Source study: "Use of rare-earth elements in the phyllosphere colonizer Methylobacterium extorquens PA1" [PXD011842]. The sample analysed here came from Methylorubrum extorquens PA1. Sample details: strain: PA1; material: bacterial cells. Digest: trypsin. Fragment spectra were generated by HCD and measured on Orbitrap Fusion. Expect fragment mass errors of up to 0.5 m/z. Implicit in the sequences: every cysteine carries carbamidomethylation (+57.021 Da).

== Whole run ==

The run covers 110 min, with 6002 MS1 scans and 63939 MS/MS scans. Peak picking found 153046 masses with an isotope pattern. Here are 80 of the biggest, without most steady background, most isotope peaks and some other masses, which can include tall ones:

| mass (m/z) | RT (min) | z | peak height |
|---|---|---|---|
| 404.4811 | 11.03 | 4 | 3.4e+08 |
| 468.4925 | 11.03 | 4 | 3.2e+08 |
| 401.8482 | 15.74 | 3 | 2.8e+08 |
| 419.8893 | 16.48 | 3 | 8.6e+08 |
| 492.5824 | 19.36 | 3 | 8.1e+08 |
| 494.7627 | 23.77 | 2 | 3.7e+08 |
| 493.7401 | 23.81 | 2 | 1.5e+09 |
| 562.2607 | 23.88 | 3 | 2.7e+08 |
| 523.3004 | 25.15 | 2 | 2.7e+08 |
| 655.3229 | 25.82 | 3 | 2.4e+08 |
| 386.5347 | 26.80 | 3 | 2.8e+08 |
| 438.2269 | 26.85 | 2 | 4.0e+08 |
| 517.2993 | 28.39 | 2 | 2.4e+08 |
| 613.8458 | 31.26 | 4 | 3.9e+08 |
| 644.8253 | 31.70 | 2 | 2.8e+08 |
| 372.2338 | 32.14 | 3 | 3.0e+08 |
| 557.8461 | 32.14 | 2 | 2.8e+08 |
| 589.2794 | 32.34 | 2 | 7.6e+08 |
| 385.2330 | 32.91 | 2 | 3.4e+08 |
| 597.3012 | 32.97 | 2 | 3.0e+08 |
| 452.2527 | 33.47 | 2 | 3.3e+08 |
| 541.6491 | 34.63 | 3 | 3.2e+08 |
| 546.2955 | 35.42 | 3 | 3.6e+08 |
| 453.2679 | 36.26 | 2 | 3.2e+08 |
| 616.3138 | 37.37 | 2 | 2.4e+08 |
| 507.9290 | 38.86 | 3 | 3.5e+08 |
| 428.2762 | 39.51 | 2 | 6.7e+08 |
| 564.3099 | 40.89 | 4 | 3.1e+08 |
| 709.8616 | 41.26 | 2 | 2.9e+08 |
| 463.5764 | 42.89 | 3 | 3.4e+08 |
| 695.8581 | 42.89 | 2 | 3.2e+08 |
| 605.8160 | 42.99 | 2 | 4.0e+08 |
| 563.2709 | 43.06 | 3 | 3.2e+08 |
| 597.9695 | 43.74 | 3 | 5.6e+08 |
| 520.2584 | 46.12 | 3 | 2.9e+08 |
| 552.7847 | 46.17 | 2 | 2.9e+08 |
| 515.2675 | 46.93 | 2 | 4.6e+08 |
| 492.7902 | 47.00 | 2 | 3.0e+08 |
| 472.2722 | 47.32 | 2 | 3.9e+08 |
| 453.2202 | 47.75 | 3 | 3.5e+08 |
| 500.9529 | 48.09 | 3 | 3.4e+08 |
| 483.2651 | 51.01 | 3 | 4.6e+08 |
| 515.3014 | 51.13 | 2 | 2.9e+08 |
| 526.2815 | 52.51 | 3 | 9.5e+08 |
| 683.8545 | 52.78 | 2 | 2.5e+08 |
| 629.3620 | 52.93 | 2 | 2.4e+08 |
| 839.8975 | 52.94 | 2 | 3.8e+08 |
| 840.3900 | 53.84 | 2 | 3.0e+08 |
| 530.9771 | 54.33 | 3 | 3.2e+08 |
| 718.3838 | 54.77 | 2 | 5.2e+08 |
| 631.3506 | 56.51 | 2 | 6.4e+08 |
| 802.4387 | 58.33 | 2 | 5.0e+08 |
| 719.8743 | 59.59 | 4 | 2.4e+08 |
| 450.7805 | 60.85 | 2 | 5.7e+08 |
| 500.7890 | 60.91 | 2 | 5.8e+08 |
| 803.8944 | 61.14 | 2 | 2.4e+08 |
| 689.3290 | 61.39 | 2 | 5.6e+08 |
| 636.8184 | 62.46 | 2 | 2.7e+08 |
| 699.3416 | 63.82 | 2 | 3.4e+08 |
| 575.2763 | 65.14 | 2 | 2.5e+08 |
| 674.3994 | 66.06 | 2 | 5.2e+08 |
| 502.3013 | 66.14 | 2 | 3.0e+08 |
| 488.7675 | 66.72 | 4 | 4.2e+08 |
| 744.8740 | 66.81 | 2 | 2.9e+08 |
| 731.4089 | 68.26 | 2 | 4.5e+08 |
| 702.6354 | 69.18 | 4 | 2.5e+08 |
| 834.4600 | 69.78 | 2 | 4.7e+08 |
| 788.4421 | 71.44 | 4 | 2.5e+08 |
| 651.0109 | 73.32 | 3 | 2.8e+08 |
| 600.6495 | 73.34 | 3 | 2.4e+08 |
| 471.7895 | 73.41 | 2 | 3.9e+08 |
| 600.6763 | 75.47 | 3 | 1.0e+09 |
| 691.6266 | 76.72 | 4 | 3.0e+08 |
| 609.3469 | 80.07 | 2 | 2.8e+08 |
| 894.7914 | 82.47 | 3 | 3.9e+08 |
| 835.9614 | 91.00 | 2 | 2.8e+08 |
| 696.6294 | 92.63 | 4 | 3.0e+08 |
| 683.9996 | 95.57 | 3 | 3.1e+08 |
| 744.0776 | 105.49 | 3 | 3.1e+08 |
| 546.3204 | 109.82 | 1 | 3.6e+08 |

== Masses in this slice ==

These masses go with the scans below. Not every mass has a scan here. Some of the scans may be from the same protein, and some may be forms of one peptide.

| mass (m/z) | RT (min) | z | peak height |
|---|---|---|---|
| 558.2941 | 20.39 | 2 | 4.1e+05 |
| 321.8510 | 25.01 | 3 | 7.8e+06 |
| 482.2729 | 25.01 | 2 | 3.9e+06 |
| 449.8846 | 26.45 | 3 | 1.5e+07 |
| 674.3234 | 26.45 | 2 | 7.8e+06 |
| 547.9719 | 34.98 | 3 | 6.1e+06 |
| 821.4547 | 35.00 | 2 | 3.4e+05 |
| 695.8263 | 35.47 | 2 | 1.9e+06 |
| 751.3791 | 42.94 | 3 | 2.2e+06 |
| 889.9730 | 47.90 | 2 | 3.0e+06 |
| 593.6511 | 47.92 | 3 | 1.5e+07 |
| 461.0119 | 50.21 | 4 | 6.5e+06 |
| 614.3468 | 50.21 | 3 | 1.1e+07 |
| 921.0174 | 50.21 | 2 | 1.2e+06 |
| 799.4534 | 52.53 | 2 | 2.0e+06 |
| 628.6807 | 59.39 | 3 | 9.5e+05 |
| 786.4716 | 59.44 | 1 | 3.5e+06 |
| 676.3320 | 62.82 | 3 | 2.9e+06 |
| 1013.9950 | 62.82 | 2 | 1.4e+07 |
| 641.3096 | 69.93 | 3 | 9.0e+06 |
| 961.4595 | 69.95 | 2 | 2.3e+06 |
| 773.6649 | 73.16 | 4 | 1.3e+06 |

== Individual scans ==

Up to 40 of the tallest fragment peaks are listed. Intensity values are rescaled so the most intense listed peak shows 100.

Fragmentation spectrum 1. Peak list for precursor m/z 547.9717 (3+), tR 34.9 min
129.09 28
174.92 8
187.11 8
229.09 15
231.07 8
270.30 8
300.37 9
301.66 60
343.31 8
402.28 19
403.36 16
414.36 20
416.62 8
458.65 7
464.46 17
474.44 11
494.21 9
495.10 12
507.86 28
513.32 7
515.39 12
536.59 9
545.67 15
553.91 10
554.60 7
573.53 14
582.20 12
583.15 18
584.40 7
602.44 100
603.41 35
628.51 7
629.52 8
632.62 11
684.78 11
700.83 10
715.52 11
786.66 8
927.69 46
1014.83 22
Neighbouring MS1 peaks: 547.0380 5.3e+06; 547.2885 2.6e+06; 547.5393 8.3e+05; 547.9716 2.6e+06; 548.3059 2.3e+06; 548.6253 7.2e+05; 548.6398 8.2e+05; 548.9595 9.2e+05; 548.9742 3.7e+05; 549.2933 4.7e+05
Fragment annotation:
y5	602.44
y5^2	301.66
y6 +I	715.52
y7 +A	786.66
y9 +PM	1014.83
y9^2	507.86
y13^2	700.83
b6	628.51
b9 +PMA	927.69
b9^2	464.46
y1-H2O	129.09
y5-H2O	584.40
y5+i	603.41
Candidate: LKGETVPMAIPSDRK
Estimated probability: 0.90

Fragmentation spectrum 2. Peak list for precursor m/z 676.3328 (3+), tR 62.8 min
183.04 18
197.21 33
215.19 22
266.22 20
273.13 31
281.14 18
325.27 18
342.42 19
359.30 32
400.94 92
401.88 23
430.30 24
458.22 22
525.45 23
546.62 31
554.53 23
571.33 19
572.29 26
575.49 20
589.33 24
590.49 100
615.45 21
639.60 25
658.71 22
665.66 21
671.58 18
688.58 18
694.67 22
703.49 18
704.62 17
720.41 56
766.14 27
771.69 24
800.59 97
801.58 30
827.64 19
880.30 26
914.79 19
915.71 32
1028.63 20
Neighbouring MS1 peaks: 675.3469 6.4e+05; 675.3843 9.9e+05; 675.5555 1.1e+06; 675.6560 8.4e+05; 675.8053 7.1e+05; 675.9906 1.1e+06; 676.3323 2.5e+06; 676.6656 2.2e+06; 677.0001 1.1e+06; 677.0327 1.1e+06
Fragment annotation:
y3 +PSR	359.30
y4 +A	430.30
y5 +C	590.49
y6 +L	703.49
y7^2 +P	400.94
y9 +NN	1028.63
y12^2 +VTL	671.58
b3 +ASN	273.13
b6 +VGC	589.33
y10^2 or b6-H2O	571.33
b6-NH3 or y5-H2O	572.29
Candidate: ASNVGCPVTLNNPLCAPSR
Estimated probability: 0.99

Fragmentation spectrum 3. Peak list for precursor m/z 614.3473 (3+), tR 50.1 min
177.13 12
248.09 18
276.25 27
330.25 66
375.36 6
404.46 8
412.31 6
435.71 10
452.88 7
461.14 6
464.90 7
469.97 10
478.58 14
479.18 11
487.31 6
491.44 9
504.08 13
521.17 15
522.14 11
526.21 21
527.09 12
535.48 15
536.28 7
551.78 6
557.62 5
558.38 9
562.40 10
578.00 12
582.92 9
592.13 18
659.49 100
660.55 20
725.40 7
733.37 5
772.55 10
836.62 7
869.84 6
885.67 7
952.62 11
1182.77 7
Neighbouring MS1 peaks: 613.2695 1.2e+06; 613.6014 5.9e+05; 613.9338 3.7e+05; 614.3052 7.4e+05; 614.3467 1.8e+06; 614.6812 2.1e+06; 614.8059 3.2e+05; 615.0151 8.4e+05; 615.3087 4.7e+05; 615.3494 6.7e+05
Fragment annotation:
y2 +TR	276.25
y3 +Q	404.46
y4 +S	491.44
y5 +A	562.40
y6 +P	659.49
y6^2	330.25
y7 +L	772.55
y8 +L	885.67
b7^2	435.71
b8^2 +S	479.18
b9^2 +L	535.48
b10 +L	1182.77
b10^2	592.13
b8-H2O^2	469.97
b10-H2O^2	582.92
y6+i	660.55
Candidate: DKRLENLSLLPASQTR
Estimated probability: 0.99

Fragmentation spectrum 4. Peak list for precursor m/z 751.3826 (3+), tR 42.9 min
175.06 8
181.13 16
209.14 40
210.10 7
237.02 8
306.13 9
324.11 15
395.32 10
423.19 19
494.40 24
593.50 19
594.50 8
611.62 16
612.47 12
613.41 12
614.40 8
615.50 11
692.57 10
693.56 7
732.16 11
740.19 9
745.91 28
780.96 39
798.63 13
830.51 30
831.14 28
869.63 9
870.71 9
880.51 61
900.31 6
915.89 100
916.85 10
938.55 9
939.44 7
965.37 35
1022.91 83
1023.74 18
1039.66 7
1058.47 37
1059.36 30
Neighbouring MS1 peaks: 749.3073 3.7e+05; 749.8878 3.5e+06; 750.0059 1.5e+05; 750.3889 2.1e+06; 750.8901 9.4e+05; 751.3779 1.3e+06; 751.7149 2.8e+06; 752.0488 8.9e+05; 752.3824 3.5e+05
Fragment annotation:
y1 +R	175.06
y14^2	780.96
y15^2 +V	830.51
y17^2 +AV	915.89
y18^2 +V	965.37
y19^2 +D	1022.91
y20^2 +A	1058.47
b2 +HA	209.14
b3 +D	324.11
b4 +V	423.19
b5 +A	494.40
b6 +V	593.50
b7 +V	692.57
b18^2	938.55
b20^2 +SD	1039.66
b3-H2O	306.13
a2	181.13
a4	395.32
b6+i	594.50
Candidate: HADVAVVVTNPEVSSVRDSDR
Estimated probability: 0.99

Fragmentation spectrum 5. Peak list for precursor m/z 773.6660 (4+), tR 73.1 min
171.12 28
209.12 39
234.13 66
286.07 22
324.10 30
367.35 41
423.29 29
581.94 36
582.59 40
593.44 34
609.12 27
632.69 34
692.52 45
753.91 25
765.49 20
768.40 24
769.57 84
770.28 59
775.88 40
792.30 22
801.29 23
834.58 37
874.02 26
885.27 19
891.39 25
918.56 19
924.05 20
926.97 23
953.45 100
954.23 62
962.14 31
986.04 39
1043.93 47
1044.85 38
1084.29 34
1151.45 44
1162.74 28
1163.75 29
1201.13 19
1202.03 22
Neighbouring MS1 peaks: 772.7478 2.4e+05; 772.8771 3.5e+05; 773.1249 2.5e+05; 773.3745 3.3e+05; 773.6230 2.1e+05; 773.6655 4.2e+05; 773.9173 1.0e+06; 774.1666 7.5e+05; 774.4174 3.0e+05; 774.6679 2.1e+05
Against scan 4, this peptide measures about 839.51 Da heavier. Shared peaks include that scan's b2, b3, b4, b6 and b7. Shifted by that mass, divided by the ion's charge: scan 4's y14^2 to 1201.13 (y22^2 here).
Fragment annotation:
y2 +SK	234.13
y6	632.69
y11^2	609.12
y19^2	1043.93
y21^2 +TN	1151.45
y22^2 +V	1201.13
y27^3	962.14
b2 +HA	209.12
b3 +D	324.10
b4 +V	423.29
b6 +AV	593.44
b7 +V	692.52
precursor-H2O^4	769.57
Candidate: HADVAVVVTNPEVSSVRDSDRIIGLLDSK
Estimated probability: 0.90

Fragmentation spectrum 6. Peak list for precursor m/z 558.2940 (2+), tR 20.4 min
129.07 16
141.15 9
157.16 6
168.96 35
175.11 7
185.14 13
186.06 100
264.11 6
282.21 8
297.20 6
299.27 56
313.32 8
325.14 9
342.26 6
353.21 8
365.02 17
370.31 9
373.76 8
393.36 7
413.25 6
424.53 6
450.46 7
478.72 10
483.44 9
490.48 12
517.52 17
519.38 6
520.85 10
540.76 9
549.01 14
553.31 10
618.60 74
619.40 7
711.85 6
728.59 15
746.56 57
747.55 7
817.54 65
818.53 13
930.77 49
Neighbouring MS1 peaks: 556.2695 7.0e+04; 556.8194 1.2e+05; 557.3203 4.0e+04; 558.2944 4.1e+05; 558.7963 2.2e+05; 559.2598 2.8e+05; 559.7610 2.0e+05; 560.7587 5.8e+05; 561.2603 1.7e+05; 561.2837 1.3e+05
Fragment annotation:
y1 +R	175.11
y4 +ENV	517.52
y5 +T	618.60
y6 +Q	746.56
y6^2	373.76
y7 +A	817.54
y8 +L	930.77
b2 +GQ	186.06
b3 +L	299.27
b4 +A	370.31
b7 +QTE	728.59
y1-H2O	157.16
y6-H2O^2	365.02
b3-NH3	282.21
b4-NH3	353.21
a4	342.26
y6+i	747.55
y7+i	818.53
Candidate: GQLAQTENVR
Estimated probability: 0.99

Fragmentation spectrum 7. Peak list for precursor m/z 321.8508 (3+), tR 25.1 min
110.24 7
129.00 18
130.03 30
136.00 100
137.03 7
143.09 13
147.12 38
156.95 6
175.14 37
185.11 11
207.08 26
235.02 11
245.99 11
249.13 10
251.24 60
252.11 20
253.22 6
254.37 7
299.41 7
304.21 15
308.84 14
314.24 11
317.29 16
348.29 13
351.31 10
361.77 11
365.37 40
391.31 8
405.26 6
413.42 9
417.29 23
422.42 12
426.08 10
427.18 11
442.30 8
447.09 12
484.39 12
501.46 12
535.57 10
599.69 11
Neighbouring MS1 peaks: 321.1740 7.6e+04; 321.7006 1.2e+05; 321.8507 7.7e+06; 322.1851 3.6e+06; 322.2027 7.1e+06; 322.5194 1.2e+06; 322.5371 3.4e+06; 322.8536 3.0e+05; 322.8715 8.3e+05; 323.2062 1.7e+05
Fragment annotation:
y1 +R	175.14
y4 +AVR	501.46
y4^2	251.24
y5^2 +D	308.84
y6^2 +I	365.37
y7^2 +Y	447.09
b2 +AY	235.02
b3 +I	348.29
b6^2 +DAV	317.29
y2-NH3	314.24
y3-NH3	413.42
Y immonium	136.00
Candidate: AYIDAVRR
Estimated probability: 0.99

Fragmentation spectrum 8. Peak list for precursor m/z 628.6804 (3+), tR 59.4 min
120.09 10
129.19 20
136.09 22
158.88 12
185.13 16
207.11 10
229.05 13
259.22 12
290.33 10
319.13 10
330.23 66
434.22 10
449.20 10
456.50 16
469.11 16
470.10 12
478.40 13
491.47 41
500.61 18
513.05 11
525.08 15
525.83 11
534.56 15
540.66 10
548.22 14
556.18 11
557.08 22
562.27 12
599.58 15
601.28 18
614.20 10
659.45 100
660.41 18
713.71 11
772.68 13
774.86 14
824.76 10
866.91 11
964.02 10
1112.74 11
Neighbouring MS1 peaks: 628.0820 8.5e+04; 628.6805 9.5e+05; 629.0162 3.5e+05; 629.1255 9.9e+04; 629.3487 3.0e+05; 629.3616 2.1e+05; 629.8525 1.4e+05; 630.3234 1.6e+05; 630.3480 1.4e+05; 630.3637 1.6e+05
Relative to scan 3, this peptide measures about 43.00 Da heavier. The peaks in common include scan 3's y4, y5, y6, y6^2 and y7. Shifted by that mass, divided by the ion's charge: scan 3's b8^2 to 500.61, b9^2 to 557.08.
Fragment annotation:
y4	491.47
y5 +A	562.27
y6 +P	659.45
y6^2	330.23
y7 +L	772.68
b8^2	500.61
b9 +L	1112.74
b9^2	557.08
y10-H2O^2	534.56
a2 or y2-NH3	259.22
y6+i	660.41
Candidate: [+43.0058]-DKRLENLSLLPASQTR
Estimated probability: 0.75
Runners-up: something else 0.25

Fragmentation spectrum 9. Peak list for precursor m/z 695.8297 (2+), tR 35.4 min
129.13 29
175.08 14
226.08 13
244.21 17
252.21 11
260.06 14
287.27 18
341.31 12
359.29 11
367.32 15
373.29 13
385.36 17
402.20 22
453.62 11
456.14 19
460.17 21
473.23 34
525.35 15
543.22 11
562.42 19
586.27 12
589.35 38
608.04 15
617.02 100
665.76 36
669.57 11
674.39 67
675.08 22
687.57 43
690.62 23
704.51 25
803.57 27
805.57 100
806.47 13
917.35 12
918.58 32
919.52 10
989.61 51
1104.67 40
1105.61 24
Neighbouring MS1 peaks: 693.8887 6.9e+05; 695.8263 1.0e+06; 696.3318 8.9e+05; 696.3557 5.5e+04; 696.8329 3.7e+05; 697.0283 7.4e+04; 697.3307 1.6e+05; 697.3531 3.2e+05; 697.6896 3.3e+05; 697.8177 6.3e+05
Fragment annotation:
y1 +R	175.08
y5	589.35
y6 +D	704.51
y7 +T	805.57
y8 +L	918.58
y9 +A	989.61
y10 +D	1104.67
y11^2 +K	617.02
b2 +[+43.0058]-DK	287.27
b3 +D	402.20
b4 +A	473.23
b5 +L	586.27
y11-H2O^2	608.04
b4-NH3	456.14
b6-H2O	669.57
b3-NH3 or y3-H2O	385.36
y4 or y8^2	460.17
y7+i	806.47
y8+i	919.52
y10+i	1105.61
Candidate: [+43.0058]-DKDALTDEGVER
Estimated probability: 0.85
Runners-up: something else 0.15

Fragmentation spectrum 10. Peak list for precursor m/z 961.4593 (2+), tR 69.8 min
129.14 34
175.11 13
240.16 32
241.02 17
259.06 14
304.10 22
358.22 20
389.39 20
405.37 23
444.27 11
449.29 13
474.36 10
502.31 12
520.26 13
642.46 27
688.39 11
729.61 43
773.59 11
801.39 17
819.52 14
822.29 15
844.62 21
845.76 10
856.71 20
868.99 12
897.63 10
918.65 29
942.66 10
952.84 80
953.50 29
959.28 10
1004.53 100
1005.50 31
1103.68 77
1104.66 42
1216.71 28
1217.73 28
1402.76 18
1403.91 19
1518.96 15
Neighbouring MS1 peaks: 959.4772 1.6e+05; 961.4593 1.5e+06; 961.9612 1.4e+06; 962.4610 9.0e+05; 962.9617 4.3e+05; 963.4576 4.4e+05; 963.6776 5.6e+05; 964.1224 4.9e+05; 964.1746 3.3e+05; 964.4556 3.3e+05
Fragment annotation:
y1 +R	175.11
y4 +GIE	474.36
y6 +PA	642.46
y7 +S	729.61
y8 +D	844.62
y9 +C	1004.53
y10 +V	1103.68
y11 +I	1216.71
y12 +W	1402.76
b3 +EKF	405.37
b4 +D	520.26
b6 +WI	819.52
b7 +V	918.65
b2-H2O	240.16
b4-H2O	502.31
b5-H2O	688.39
precursor-H2O^2	952.84
y8+i	845.76
y9+i	1005.50
y10+i	1104.66
y12+i	1403.91
Candidate: EKFDWIVCDSPAGIER
Estimated probability: 0.99

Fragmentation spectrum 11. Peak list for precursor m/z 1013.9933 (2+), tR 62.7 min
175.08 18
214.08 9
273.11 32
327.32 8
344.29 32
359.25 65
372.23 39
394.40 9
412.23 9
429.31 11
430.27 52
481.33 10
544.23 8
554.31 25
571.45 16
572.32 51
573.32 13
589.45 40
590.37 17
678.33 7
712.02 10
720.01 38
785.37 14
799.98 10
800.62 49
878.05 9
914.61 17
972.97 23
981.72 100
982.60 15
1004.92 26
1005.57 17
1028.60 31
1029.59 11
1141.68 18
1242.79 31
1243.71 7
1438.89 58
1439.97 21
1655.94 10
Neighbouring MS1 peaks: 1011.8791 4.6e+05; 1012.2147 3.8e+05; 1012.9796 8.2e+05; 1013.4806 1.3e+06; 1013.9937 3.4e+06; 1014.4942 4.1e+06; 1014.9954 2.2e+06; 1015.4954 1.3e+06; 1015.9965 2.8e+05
Same neutral mass as scan 2, at another charge and at about the same time. The peaks in common include scan 2's b3, b6, y3, y4 and y9.
Fragment annotation:
y1 +R	175.08
y3 +PS	359.25
y4 +A	430.27
y7 +PLC	800.62
y8 +N	914.61
y9 +N	1028.60
y10 +L	1141.68
y11 +T	1242.79
y13 +PV	1438.89
y13^2	720.01
y14^2 +C	799.98
y15 +G	1655.94
y16^2 +V	878.05
b3 +ASN	273.11
b4 +V	372.23
b5 +G	429.31
b6 +C	589.45
b8 +PV	785.37
b5-NH3	412.23
b6-NH3	572.32
b10-H2O	981.72
a4	344.29
b6-H2O or y10^2	571.45
precursor-H2O^2	1004.92
b6-NH3+i	573.32
y9+i	1029.59
y11+i	1243.71
y13+i	1439.97
Candidate: ASNVGCPVTLNNPLCAPSR
Estimated probability: 0.99

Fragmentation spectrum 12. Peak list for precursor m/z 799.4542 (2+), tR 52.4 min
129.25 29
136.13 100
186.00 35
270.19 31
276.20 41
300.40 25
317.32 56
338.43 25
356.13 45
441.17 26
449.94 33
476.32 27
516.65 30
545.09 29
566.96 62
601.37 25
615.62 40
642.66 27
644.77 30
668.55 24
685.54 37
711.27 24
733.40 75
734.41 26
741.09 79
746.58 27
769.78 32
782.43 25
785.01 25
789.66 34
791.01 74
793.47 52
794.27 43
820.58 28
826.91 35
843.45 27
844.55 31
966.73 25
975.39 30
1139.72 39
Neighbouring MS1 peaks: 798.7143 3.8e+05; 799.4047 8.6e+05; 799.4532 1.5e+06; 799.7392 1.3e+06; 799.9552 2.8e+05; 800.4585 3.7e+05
Fragment annotation:
y2 +TR	276.20
b2 +RL	270.19
a1	129.25
Candidate: RLENLSLLPASQTR
Estimated probability: 0.60
Runners-up: something else 0.40

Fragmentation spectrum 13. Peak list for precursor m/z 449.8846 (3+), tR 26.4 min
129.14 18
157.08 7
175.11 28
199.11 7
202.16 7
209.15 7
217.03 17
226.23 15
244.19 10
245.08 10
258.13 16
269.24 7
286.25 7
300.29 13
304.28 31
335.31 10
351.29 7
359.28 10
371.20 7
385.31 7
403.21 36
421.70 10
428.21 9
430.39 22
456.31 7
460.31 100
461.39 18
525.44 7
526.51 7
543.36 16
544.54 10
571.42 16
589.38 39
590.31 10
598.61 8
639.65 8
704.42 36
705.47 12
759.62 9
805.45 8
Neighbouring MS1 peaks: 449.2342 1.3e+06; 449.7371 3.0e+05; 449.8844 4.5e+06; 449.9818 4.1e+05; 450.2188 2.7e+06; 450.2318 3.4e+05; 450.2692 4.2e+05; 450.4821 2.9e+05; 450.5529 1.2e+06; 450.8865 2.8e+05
Compared with scan 9, the neutral mass is about 43.01 Da lighter. Shared peaks include that scan's y1, y5, y6 and y7. Moved by the same mass: that scan's b2 to 244.19, b3 to 359.28, b4 to 430.39, b5 to 543.36.
Fragment annotation:
y1 +R	175.11
y2 +E	304.28
y3^2 +V	202.16
y4 +G	460.31
y5 +E	589.38
y6 +D	704.42
y7 +T	805.45
b2 +DK	244.19
b3 +D	359.28
b4 +A	430.39
b5 +L	543.36
y2-H2O	286.25
y3-H2O	385.31
y5-H2O	571.42
b2-H2O	226.23
b5-H2O	525.44
b7-H2O^2	371.20
y3 or y7^2	403.21
y4+i	461.39
y5+i	590.31
y6+i	705.47
Candidate: DKDALTDEGVER
Estimated probability: 0.99

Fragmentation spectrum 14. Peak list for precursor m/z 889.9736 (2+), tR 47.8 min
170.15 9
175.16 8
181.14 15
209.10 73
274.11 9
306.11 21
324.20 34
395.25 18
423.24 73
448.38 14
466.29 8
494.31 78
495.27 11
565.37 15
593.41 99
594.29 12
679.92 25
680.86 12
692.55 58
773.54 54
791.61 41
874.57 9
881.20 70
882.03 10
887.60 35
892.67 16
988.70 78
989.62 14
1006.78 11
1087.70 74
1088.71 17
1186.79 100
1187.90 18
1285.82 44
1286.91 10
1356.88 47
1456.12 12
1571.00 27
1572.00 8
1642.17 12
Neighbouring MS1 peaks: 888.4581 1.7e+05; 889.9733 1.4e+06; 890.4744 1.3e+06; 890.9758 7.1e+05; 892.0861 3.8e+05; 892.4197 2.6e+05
Compared with scan 4, this peptide measures about 473.19 Da lighter. Recurring here: scan 4's b2, b3, b4, b5, b6, b7 and y1.
Fragment annotation:
y1 +R	175.16
y2 +V	274.11
y4 +SS	448.38
y7 +PEV	773.54
y8 +N	887.60
y9 +T	988.70
y10 +V	1087.70
y11 +V	1186.79
y12 +V	1285.82
y13 +A	1356.88
y14 +V	1456.12
y15 +D	1571.00
y16 +A	1642.17
b2 +HA	209.10
b3 +D	324.20
b4 +V	423.24
b5 +A	494.31
b6 +V	593.41
b7 +V	692.55
b8 +V	791.61
b9 +T	892.67
b10 +N	1006.78
b3-H2O	306.11
b9-H2O	874.57
a2	181.14
a4	395.25
a5	466.29
a6	565.37
precursor-H2O^2	881.20
b5+i	495.27
b6+i	594.29
y10+i	1088.71
y11+i	1187.90
y12+i	1286.91
y15+i	1572.00
Candidate: HADVAVVVTNPEVSSVR
Estimated probability: 0.99

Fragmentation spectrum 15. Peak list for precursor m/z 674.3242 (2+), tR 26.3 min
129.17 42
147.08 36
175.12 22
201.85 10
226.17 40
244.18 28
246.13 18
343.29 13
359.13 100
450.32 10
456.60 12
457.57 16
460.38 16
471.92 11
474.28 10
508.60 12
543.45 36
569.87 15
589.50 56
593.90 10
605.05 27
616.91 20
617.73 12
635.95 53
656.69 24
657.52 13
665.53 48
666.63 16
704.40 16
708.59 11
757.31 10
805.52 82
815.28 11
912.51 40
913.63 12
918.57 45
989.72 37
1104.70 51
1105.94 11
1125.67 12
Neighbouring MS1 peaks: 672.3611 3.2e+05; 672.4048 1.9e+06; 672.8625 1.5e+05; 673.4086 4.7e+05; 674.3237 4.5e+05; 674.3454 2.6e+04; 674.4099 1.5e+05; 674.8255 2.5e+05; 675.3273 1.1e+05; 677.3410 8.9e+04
The same neutral mass as scan 13, at another charge and at about the same time. Shared peaks include scan 13's b2, b3, b5, y1, y4, y5, y6 and y7.
Fragment annotation:
y1 +R	175.12
y4 +GVE	460.38
y5 +E	589.50
y6 +D	704.40
y7 +T	805.52
y8 +L	918.57
y9 +A	989.72
y10 +D	1104.70
y11^2 +K	616.91
b2 +DK	244.18
b3 +D	359.13
b5 +AL	543.45
b2-H2O	226.17
precursor-H2O^2	665.53
Candidate: DKDALTDEGVER
Estimated probability: 0.99

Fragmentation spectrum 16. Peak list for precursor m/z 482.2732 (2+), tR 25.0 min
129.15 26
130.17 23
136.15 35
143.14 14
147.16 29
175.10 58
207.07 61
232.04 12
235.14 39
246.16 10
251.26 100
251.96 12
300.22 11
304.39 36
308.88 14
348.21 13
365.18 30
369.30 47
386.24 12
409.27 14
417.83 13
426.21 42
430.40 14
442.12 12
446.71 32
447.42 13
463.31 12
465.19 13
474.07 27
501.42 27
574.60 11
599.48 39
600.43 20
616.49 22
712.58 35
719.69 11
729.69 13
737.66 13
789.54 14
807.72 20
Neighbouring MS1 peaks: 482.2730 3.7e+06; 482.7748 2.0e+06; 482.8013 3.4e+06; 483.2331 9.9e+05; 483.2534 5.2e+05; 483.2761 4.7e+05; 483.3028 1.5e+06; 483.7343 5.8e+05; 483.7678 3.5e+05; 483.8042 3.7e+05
The same neutral mass as scan 7, in a different charge state and at about the same time. The peaks in common include scan 7's b2, b3, y1, y4, y4^2, y5^2, y6^2 and y7^2.
Fragment annotation:
y1 +R	175.10
y3 +VR	430.40
y4 +A	501.42
y4^2	251.26
y5 +D	616.49
y5^2	308.88
y6^2 +I	365.18
y7^2 +Y	446.71
b2 +AY	235.14
b3 +I	348.21
b4 +D	463.31
b7 +AVR	789.54
a2	207.07
Y immonium	136.15
Candidate: AYIDAVRR
Estimated probability: 0.99

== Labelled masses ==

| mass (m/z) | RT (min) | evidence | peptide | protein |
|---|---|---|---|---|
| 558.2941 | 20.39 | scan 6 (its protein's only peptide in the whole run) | GQLAQTENVR | modA (rests on one peptide) |
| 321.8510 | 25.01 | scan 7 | AYIDAVRR | minD |
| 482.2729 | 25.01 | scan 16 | AYIDAVRR | minD |
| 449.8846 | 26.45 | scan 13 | DKDALTDEGVER | minD |
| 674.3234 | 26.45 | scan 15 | DKDALTDEGVER | minD |
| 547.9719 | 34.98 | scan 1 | LKGETVPMAIPSDRK | minD |
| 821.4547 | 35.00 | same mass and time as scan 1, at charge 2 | LKGETVPMAIPSDRK | minD |
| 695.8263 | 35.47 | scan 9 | [+43.0058]-DKDALTDEGVER | minD |
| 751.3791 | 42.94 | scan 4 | HADVAVVVTNPEVSSVRDSDR | minD |
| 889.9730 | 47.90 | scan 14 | HADVAVVVTNPEVSSVR | minD |
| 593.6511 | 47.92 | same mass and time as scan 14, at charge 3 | HADVAVVVTNPEVSSVR | minD |
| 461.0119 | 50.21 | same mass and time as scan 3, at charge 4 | DKRLENLSLLPASQTR | minD |
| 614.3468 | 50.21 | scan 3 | DKRLENLSLLPASQTR | minD |
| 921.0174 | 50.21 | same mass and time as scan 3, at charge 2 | DKRLENLSLLPASQTR | minD |
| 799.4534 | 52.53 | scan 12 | RLENLSLLPASQTR (uncertain) | minD, if the peptide is right |
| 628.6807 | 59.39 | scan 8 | [+43.0058]-DKRLENLSLLPASQTR (uncertain) | minD, if the peptide is right |
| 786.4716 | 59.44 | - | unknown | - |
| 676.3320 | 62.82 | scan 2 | ASNVGCPVTLNNPLCAPSR | minD |
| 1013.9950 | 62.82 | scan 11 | ASNVGCPVTLNNPLCAPSR | minD |
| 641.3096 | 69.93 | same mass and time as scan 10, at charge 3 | EKFDWIVCDSPAGIER | minD |
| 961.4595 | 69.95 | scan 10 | EKFDWIVCDSPAGIER | minD |
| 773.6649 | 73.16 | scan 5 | HADVAVVVTNPEVSSVRDSDRIIGLLDSK | minD |

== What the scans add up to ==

- Scans 1, 2, 3, 4, 5, 7, 9, 10, 11, 13, 14, 15 and 16: 9 peptides of Septum site-determining protein MinD (minD, A0A1S1P9K6, Methylorubrum extorquens). These scans cover residues 77-104, 111-126, 134-162 and 218-259 of its 271 residues. Scans 8 and 12 may belong here too.